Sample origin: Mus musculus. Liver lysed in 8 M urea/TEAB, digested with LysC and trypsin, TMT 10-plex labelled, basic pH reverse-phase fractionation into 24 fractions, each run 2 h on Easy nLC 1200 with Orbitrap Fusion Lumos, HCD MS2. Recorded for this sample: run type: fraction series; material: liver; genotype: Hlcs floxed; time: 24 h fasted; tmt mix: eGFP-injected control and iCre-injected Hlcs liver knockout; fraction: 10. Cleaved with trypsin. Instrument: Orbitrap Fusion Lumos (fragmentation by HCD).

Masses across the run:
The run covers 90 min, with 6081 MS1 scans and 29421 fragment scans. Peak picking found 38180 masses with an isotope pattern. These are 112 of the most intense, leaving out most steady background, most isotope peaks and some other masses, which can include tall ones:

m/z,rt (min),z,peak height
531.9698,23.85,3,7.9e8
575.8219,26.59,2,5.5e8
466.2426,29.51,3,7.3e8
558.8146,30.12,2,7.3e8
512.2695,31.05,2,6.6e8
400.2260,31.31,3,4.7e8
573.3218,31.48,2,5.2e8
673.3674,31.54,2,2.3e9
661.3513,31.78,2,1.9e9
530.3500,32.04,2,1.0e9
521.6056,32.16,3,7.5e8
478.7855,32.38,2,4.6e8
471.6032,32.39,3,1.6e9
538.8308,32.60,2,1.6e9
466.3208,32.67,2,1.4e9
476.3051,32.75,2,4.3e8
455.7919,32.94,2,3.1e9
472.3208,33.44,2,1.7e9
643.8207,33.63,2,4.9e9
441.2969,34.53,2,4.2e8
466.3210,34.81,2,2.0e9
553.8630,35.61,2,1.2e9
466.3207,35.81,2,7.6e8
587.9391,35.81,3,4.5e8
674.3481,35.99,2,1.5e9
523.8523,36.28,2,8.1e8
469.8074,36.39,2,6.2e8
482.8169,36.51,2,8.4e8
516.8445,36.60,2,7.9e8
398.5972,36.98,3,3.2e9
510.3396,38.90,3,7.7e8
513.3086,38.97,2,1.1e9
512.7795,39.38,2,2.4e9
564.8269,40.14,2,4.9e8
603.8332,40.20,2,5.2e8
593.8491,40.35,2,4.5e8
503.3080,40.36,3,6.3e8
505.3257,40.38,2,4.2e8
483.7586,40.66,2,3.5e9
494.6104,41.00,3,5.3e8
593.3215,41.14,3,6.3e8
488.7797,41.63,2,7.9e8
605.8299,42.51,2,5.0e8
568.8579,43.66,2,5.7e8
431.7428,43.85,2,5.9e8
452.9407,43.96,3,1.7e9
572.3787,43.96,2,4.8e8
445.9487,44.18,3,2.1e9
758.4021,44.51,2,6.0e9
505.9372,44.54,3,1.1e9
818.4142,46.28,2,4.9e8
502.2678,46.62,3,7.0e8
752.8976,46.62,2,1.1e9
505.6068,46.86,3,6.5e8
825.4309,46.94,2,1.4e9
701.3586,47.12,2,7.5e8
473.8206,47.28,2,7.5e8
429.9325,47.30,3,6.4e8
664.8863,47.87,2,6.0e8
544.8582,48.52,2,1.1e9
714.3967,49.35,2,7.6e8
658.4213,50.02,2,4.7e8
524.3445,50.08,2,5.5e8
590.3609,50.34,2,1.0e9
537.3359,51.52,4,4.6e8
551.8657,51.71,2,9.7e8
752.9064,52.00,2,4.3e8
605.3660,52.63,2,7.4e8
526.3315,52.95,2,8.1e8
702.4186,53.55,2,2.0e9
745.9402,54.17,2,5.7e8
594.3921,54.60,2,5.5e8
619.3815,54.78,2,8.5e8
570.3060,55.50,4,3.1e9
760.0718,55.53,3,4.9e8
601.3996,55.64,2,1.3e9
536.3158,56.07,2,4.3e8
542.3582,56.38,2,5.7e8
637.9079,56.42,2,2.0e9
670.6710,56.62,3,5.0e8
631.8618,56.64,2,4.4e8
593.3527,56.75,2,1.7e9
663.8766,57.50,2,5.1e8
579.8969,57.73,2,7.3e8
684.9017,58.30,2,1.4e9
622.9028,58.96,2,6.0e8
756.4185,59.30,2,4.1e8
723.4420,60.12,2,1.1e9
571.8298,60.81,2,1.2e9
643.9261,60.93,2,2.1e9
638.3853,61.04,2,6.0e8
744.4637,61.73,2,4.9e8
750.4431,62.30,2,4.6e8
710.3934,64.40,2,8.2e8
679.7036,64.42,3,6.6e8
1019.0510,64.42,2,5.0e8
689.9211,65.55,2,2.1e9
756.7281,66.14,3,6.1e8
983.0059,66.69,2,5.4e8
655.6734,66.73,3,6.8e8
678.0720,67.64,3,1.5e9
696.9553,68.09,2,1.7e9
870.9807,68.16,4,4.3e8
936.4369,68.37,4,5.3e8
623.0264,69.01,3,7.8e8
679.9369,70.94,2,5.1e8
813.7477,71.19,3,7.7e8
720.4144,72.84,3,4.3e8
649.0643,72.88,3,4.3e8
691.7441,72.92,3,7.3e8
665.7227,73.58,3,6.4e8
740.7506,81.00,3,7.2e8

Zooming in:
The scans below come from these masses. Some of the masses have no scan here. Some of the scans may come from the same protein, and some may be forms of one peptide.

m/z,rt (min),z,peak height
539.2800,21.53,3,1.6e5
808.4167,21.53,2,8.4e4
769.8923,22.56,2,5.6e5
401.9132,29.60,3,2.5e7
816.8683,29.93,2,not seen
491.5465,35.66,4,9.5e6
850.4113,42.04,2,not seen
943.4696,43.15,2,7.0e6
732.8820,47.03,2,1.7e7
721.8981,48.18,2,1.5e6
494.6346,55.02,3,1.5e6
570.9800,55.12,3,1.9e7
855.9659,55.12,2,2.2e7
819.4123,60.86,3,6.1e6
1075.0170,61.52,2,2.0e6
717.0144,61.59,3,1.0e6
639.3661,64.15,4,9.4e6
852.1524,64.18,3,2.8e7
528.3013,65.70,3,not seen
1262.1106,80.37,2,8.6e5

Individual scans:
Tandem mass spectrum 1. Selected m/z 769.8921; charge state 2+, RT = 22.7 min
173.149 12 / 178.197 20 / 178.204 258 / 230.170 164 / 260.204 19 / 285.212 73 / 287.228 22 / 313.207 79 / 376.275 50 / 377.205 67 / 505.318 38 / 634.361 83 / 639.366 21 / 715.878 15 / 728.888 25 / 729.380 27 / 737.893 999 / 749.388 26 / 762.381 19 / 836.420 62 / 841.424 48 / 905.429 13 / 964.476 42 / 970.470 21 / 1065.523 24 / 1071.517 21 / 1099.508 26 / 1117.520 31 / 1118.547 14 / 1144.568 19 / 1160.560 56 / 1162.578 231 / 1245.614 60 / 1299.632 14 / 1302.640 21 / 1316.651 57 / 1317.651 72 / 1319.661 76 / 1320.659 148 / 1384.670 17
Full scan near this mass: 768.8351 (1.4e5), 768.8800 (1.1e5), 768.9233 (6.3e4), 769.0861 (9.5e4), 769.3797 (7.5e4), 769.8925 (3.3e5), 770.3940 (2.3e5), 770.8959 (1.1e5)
What it could be:
- [+229.1629]-M[+15.9949]PTQSDEEK[+229.1629] - near certain, 99%
Source protein: Metastasis-associated protein MTA3 (Mta3, Q924K8)
Fragment matches:
y1	376.275
y2	505.318
y3	634.361
y4	749.388
y5	836.420
y6	964.476
y7	1065.523
y8	1162.578
b1	377.205
b6	905.429
y8-H2O	1144.568
b4-CH4SO	639.366
b6-CH4SO	841.424
b7-CH4SO	970.470
b8-CH4SO	1099.508
precursor-CH4SO++	737.893
tag ion	230.170

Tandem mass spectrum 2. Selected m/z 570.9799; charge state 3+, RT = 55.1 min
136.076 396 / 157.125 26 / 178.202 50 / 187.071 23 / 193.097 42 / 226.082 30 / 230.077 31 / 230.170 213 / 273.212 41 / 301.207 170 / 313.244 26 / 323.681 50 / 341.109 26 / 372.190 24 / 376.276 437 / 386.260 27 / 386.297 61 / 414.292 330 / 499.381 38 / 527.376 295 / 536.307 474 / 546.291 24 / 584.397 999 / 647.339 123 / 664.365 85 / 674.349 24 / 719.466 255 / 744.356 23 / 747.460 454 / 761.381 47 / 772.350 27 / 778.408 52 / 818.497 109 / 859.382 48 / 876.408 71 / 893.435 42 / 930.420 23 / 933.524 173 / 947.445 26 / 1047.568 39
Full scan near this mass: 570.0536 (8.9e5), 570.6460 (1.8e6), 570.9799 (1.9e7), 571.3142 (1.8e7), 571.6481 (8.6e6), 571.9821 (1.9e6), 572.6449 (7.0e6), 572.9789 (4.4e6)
What it could be:
- [+229.1629]-ALLGYADNQC[+57.0215]K[+229.1629] - near certain, 99%
Source protein: Glyoxalase domain-containing protein 4 (Glod4, Q9CPV4)
Fragment matches:
y1	376.276
y2	536.307
y3	664.365
y4	778.408
y5	893.435
b1	301.207
b2	414.292
b3	527.376
b4	584.397
b5	747.460
b6	818.497
b7	933.524
b8	1047.568
y3-NH3	647.339
y4-NH3	761.381
y5-NH3	876.408
y6-NH3	947.445
a1	273.212
a2	386.297
a3	499.381
a5	719.466
int(AD)	187.071
int(DN)	230.077
immonium Y	136.076
tag ion	230.170

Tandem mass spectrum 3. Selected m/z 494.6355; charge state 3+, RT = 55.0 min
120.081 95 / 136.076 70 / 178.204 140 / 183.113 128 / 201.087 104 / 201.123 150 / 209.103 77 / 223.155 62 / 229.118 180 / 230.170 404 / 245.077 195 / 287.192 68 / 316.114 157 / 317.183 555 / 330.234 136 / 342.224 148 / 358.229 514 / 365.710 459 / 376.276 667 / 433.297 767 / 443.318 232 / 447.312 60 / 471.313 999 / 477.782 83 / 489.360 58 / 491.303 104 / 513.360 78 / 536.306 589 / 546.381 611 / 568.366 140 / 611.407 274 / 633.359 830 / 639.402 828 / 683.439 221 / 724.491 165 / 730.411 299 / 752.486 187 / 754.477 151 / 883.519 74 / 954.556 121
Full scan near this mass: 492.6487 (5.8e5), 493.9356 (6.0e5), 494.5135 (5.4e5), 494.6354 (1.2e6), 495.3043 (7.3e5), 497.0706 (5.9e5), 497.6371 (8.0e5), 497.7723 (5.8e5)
What it could be:
- [+229.1629]-GAIPALPPC[+57.0215]K[+229.1629] - near certain, 99%
Source protein: Mitochondrial-processing peptidase subunit beta (Pmpcb, Q9CXT8)
Fragment matches:
y1	376.276
y2	536.306
y3	633.359
y3++	317.183
y4	730.411
y4++	365.710
b1	287.192
b2	358.229
b3	471.313
b4	568.366
b5	639.402
b6	752.486
a2	330.234
a3	443.318
a5	611.407
a6	724.491
tag ion	230.170

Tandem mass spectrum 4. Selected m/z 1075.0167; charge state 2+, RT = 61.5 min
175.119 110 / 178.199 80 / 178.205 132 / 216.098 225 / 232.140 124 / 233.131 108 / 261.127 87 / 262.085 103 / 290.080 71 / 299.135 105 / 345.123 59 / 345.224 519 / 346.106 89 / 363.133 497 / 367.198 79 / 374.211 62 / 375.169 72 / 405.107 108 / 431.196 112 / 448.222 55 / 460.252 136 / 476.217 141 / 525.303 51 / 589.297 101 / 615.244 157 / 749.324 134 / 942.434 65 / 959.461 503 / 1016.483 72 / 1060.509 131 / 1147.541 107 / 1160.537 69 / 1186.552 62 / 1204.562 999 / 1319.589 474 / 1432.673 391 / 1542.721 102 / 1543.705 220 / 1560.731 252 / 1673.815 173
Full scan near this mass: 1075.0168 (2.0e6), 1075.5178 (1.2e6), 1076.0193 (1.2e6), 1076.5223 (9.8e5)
What it could be:
- TNM[+15.9949]LLQLDGSTPIC[+57.0215]EDIGR - near certain, 99%
Source protein: Mitochondrial-processing peptidase subunit beta (Pmpcb, Q9CXT8)
Fragment matches:
y1	175.119
y2	232.140
y3	345.224
y4	460.252
y6	749.324
y8	959.461
y9	1060.509
y10	1147.541
y11	1204.562
y12	1319.589
y13	1432.673
y15	1673.815
b2	216.098
b3	363.133
b4	476.217
b5	589.297
b14	1560.731
y8-NH3	942.434
y11-H2O	1186.552
b3-CH4SO	299.135
b3-H2O	345.123
b3-NH3	346.106
b5-CH4SO	525.303
b14-H2O	1542.721
b14-NH3	1543.705
a4	448.222
int(M[+15.9949]L-CO)	233.131
int(M[+15.9949]L)	261.127
int(NM[+15.9949])	262.085
int(C[+57.0215]E)	290.080
int(M[+15.9949]LL)	374.211
int(NM[+15.9949]L)	375.169
int(C[+57.0215]ED)	405.107
int(PIC[+57.0215]ED)	615.244

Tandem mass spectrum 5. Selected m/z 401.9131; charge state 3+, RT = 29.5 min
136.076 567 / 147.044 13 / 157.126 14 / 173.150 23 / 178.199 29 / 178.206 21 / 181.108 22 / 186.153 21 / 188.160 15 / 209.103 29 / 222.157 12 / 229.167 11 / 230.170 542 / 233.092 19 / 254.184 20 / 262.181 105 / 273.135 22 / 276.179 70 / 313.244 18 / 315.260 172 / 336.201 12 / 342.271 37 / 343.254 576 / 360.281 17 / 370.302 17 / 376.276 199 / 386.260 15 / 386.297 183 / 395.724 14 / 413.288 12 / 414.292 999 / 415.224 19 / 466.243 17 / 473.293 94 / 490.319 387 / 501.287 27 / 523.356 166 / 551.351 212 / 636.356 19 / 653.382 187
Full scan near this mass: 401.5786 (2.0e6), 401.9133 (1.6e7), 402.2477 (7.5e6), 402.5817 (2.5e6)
What it could be:
- [+229.1629]-AIGWGNK[+229.1629] - likely, 75%
- anything else - long shot, 25%
Source protein: Metaxin-2 (Mtx2, O88441), if the peptide is right
Fragment matches:
y1	376.276
y2	490.319
y5++	395.724
b2	414.292
y2-NH3	473.293
a2	386.297
tag ion	230.170

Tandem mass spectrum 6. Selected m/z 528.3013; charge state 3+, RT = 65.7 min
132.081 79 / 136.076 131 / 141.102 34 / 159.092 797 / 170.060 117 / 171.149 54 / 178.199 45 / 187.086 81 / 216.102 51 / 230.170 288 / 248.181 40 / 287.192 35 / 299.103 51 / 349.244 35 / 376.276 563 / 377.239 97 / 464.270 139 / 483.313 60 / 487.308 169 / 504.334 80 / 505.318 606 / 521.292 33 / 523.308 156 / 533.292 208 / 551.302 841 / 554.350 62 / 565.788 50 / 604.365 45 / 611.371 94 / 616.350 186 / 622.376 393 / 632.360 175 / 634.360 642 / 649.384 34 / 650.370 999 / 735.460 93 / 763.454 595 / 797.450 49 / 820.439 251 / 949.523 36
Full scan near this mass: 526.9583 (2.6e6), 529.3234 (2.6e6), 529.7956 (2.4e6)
What it could be:
- [+229.1629]-FSSVLWEEK[+229.1629] - near certain, 99%
Source protein: Dehydrogenase/reductase SDR family member 4 (Dhrs4, Q99LB2)
Fragment matches:
y1	376.276
y2	505.318
y3	634.360
y4	820.439
b1	377.239
b2	464.270
b3	551.302
b4	650.370
b5	763.454
y2-H2O	487.308
y3-H2O	616.350
b3-H2O	533.292
b4-H2O	632.360
a1	349.244
a3	523.308
a4	622.376
a5	735.460
immonium W	159.092
tag ion	230.170

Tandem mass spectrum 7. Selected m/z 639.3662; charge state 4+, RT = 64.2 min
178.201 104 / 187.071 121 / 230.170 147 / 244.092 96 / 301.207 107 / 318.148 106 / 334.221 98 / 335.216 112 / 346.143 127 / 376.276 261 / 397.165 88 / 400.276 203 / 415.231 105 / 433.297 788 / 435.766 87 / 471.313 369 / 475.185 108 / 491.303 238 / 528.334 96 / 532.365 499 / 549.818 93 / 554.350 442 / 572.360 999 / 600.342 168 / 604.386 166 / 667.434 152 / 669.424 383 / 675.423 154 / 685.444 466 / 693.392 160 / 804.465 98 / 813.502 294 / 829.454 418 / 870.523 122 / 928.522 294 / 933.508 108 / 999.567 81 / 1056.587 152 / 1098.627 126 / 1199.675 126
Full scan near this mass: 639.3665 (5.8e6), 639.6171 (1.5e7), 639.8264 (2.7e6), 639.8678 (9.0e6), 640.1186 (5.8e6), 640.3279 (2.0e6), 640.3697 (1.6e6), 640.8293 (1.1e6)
What it could be:
- [+229.1629]-AVATLQGEGLSVTGIVC[+57.0215]HVGK[+229.1629] - near certain, 99%
Source protein: Dehydrogenase/reductase SDR family member 4 (Dhrs4, Q99LB2)
Fragment matches:
y1	376.276
y2	433.297
y3	532.365
y4	669.424
y4++	335.216
y5	829.454
y5++	415.231
y6	928.522
y8	1098.627
y8++	549.818
y9	1199.675
y9++	600.342
y11++	693.392
b1	301.207
b2	400.276
b3	471.313
b4	572.360
b5	685.444
b6	813.502
b7	870.523
b8	999.567
b9	1056.587
b4-H2O	554.350
b5-H2O	667.434
int(GE)	187.071
int(GEG)	244.092
int(VC[+57.0215]H)	397.165
tag ion	230.170

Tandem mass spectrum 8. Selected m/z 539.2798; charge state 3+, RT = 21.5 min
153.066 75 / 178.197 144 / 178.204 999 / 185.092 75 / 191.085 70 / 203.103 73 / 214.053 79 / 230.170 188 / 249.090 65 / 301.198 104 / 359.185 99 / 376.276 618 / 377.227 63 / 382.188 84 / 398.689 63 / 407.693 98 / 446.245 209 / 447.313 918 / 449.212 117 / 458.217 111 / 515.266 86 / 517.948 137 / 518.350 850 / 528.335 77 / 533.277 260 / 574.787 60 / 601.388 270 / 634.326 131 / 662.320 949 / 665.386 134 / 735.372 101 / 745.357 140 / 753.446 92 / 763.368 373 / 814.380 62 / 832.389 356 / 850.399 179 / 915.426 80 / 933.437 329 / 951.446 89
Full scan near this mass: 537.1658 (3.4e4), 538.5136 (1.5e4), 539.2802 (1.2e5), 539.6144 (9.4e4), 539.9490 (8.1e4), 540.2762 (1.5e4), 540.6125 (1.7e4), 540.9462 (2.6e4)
What it could be:
- [+229.1629]-SESETSTM[+15.9949]AAK[+229.1629] - near certain, 99%
Source protein: Protein ARK2N (Ark2n, Q8BH50)
Fragment matches:
y1	376.276
y2	447.313
y3	518.350
y4	665.386
b2	446.245
b3	533.277
b4	662.320
b5	763.368
b6	850.399
b7	951.446
y4-CH4SO	601.388
b3-H2O	515.266
b5-H2O	745.357
b6-H2O	832.389
b7-H2O	933.437
a4	634.326
a5	735.372
precursor-CH4SO+++	517.948
int(TM[+15.9949])	249.090
tag ion	230.170

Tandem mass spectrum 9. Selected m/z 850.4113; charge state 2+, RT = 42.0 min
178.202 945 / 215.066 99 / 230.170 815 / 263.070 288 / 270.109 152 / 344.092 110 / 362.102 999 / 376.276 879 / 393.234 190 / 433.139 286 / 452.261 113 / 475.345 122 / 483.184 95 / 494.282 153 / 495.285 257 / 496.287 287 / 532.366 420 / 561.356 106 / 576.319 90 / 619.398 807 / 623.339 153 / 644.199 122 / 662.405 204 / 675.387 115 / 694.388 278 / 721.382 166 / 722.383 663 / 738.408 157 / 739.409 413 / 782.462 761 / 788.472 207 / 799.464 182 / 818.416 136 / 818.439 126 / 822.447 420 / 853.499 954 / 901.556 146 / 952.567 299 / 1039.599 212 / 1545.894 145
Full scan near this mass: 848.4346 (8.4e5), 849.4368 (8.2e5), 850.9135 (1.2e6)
What it could be:
- [+42.0106]-GDM[+15.9949]ANNSVAYSGVK[+229.1629] - near certain, 99%
Source protein: Plasma membrane calcium-transporting ATPase 1 (Atp2b1, G5E829)
Fragment matches:
y1	376.276
y2	475.345
y3	532.366
y4	619.398
y5	782.462
y6	853.499
y7	952.567
y8	1039.599
b2	215.066
b3	362.102
b4	433.139
b3-H2O	344.092
b5-CH4SO	483.184
b6-NH3	644.199
precursor-CH4SO++	818.416
int(DM[+15.9949])	263.070
tag ion	230.170

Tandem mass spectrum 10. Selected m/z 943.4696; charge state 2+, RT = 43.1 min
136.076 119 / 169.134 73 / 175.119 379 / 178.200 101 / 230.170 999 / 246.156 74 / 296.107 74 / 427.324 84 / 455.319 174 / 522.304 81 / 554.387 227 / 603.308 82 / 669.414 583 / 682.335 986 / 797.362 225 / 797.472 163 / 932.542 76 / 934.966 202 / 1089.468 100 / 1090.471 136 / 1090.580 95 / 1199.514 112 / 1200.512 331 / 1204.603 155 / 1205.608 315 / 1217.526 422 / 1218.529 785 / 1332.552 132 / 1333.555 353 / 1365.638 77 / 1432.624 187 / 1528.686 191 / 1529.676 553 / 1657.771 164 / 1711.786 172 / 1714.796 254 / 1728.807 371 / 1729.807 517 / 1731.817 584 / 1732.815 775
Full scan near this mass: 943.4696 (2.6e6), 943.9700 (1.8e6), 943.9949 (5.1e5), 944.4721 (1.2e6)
What it could be:
- [+229.1629]-QYSSHTRDHC[+57.0215]LPR - toss-up, 60%
- anything else - toss-up, 40%
Source protein: Parathyroid cell calcium-sensing receptor (Vmn2r53, A0A3B2W4A7), if the peptide is right
Fragment matches:
y1	175.119
y5	682.335
y6	797.362
y11	1365.638
y12	1528.686
b8	1204.603
b12	1711.786
precursor-NH3++	934.966
immonium Y	136.076

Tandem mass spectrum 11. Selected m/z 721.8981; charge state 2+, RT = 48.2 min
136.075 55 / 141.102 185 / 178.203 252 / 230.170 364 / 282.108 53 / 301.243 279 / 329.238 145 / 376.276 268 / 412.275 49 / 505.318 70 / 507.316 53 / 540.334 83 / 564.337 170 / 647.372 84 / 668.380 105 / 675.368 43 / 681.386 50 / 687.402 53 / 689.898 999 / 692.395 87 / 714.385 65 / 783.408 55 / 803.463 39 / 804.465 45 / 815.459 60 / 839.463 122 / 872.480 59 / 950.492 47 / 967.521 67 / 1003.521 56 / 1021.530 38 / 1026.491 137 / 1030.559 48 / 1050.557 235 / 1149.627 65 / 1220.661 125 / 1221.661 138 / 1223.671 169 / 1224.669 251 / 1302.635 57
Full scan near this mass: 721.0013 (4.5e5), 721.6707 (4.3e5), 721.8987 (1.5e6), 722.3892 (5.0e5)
What it could be:
- [+229.1629]-VM[+15.9949]QFQGMK[+229.1629] - near certain, 99%
Source protein: Legumain (Lgmn, O89017)
Fragment matches:
y1	376.276
y2	507.316
y3	564.337
y4	692.395
y5	839.463
y6	967.521
b1	329.238
y4-NH3	675.368
y6-NH3	950.492
y7-CH4SO	1050.557
b2-CH4SO	412.275
b3-CH4SO	540.334
b4-CH4SO	687.402
b5-CH4SO	815.459
b6-CH4SO	872.480
b7-CH4SO	1003.521
a1	301.243
precursor-CH4SO++	689.898
tag ion	230.170

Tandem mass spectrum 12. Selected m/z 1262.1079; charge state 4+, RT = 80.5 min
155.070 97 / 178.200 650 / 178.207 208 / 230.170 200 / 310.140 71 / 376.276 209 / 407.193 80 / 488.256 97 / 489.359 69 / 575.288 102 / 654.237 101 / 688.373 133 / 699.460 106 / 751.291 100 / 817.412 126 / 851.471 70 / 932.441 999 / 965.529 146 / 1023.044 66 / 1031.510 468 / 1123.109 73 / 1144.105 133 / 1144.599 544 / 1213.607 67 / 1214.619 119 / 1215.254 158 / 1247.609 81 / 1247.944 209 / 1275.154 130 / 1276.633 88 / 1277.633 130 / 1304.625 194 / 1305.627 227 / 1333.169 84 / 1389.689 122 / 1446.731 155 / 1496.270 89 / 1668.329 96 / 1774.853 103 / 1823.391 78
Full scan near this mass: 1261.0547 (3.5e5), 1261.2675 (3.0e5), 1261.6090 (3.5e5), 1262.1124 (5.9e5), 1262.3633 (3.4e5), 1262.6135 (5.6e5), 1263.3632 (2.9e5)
What it could be:
- [+229.1629]-EESLEDVLC[+57.0215]PPPDNDDVINDFDIEDEVVEVEN[+0.9840]REENLLK[+229.1629] via the M+1 peak - likely, 70%
- [+229.1629]-EESLEDVLC[+57.0215]PPPDNDDVINDFDIEDEVVEVENREEN[+0.9840]LLK[+229.1629] via the M+1 peak - long shot, 20%
Source protein: Ubiquitin-like domain-containing CTD phosphatase 1 (Ublcp1, Q8BGR9)
Fragment matches for the leading candidate:
y1	376.276
y2	489.359
y12++	851.471
y14++	965.529
y15++	1023.044
y17++	1144.105
y19++	1275.154
y21++	1389.689
y29+++	1215.254
y30+++	1247.609
b2	488.256
b3	575.288
b4	688.373
b5	817.412
b6	932.441
b7	1031.510
b8	1144.599
b9	1304.625
y4-NH3	699.460
a9	1276.633
int(PPD)	310.140
int(PPPD)	407.193
int(PPDNDD)	654.237
tag ion	230.170
y30+++ 13C	1247.944
a9 13C	1277.633
b9 13C	1305.627

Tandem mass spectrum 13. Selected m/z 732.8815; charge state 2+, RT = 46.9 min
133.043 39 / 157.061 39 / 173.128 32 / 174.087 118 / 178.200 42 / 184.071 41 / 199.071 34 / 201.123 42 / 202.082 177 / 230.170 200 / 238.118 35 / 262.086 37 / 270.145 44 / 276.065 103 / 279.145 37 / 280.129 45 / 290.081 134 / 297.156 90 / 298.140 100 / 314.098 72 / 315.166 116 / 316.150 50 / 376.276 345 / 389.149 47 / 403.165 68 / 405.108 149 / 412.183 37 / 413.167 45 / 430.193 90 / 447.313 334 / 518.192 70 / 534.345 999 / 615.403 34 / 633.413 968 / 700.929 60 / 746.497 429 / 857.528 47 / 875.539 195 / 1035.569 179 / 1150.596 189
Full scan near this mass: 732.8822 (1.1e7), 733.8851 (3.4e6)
What it could be:
- NSLDC[+57.0215]EIVSAK[+229.1629] - near certain, 99%
Source protein: Adenylyl cyclase-associated protein 1 (Cap1, P40124)
Fragment matches:
y1	376.276
y2	447.313
y3	534.345
y4	633.413
y5	746.497
y6	875.539
y7	1035.569
y8	1150.596
b2	202.082
b3	315.166
b4	430.193
y4-H2O	615.403
y6-H2O	857.528
b2-H2O	184.071
b3-H2O	297.156
b3-NH3	298.140
b4-H2O	412.183
b4-NH3	413.167
a2	174.087
int(SL-CO)	173.128
int(SL)	201.123
int(C[+57.0215]E-CO)	262.086
int(DC[+57.0215])	276.065
int(C[+57.0215]E)	290.081
int(SLD)	316.150
int(LDC[+57.0215])	389.149
int(C[+57.0215]EI)	403.165
int(DC[+57.0215]E)	405.108
int(LDC[+57.0215]E)	518.192
immonium C(cam)	133.043
tag ion	230.170

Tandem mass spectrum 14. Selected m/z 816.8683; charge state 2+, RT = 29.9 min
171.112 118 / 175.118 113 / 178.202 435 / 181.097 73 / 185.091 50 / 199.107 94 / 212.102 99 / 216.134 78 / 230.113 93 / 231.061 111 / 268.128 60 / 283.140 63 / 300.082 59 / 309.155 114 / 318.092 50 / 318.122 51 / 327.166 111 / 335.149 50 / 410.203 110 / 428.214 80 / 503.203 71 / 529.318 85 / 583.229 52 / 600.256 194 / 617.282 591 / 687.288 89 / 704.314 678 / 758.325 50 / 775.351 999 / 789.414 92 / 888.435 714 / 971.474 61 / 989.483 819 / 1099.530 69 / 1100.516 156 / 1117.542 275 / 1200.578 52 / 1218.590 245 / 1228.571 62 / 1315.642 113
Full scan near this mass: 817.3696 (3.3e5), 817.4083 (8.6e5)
What it could be:
- DDSPTQTLASPNAC[+57.0215]R - near certain, 99%
Source protein: TBC1 domain family member 15 (Tbc1d15, Q9CXF4)
Fragment matches:
y1	175.118
y2	335.149
y5	617.282
y6	704.314
y7	775.351
y8	888.435
y9	989.483
y10	1117.542
y11	1218.590
y12	1315.642
b2	231.061
b3	318.092
y2-NH3	318.122
y4-NH3	503.203
y5-NH3	600.256
y6-NH3	687.288
y7-NH3	758.325
y9-H2O	971.474
y10-H2O	1099.530
y10-NH3	1100.516
y11-H2O	1200.578
b3-H2O	300.082
int(PT-CO)	171.112
int(PT-H2O)	181.097
int(SP)	185.091
int(PT)	199.107
int(PN)	212.102
int(TQ)	230.113
int(PNA)	283.140
int(PTQ-H2O)	309.155
int(PTQ)	327.166
int(PTQT)	428.214

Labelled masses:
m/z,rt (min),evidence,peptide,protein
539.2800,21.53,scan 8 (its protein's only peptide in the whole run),[+229.1629]-SESETSTM[+15.9949]AAK[+229.1629],Ark2n (rests on one peptide)
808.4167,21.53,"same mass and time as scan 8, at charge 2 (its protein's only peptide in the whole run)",[+229.1629]-SESETSTM[+15.9949]AAK[+229.1629],Ark2n (rests on one peptide)
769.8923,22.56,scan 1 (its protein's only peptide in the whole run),[+229.1629]-M[+15.9949]PTQSDEEK[+229.1629],Mta3 (rests on one peptide)
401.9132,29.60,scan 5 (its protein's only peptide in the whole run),[+229.1629]-AIGWGNK[+229.1629] (uncertain),"Mtx2, if the peptide is right (rests on one peptide)"
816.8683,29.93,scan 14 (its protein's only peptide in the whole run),DDSPTQTLASPNAC[+57.0215]R,Tbc1d15 (rests on one peptide)
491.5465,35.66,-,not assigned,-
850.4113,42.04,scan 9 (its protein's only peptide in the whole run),[+42.0106]-GDM[+15.9949]ANNSVAYSGVK[+229.1629],Atp2b1 (rests on one peptide)
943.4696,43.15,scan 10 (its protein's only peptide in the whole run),[+229.1629]-QYSSHTRDHC[+57.0215]LPR (uncertain),"Vmn2r53, if the peptide is right (rests on one peptide)"
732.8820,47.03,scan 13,NSLDC[+57.0215]EIVSAK[+229.1629],Cap1
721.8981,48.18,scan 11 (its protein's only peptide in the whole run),[+229.1629]-VM[+15.9949]QFQGMK[+229.1629],Lgmn (rests on one peptide)
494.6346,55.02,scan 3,[+229.1629]-GAIPALPPC[+57.0215]K[+229.1629],Pmpcb
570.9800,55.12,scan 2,[+229.1629]-ALLGYADNQC[+57.0215]K[+229.1629],Glod4
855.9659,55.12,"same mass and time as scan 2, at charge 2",[+229.1629]-ALLGYADNQC[+57.0215]K[+229.1629],Glod4
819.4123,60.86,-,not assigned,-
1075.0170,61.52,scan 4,TNM[+15.9949]LLQLDGSTPIC[+57.0215]EDIGR,Pmpcb
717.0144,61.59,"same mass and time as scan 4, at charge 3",TNM[+15.9949]LLQLDGSTPIC[+57.0215]EDIGR,Pmpcb
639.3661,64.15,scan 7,[+229.1629]-AVATLQGEGLSVTGIVC[+57.0215]HVGK[+229.1629],Dhrs4
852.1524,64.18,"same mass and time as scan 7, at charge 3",[+229.1629]-AVATLQGEGLSVTGIVC[+57.0215]HVGK[+229.1629],Dhrs4
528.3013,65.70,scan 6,[+229.1629]-FSSVLWEEK[+229.1629],Dhrs4
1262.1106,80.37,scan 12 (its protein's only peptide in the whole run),[+229.1629]-EESLEDVLC[+57.0215]PPPDNDDVINDFDIEDEVVEVEN[+0.9840]REENLLK[+229.1629] via the M+1 peak (uncertain),Ublcp1 (rests on one peptide)

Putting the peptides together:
- Scans 3 and 4: 2 peptides of Mitochondrial-processing peptidase subunit beta (Pmpcb, Q9CXT8). These scans cover residues 269-278 and 406-424 of its 489 residues.
- Scans 6 and 7: 2 peptides of Dehydrogenase/reductase SDR family member 4 (Dhrs4, Q99LB2). These scans cover residues 73-93 and 220-228 of its 279 residues.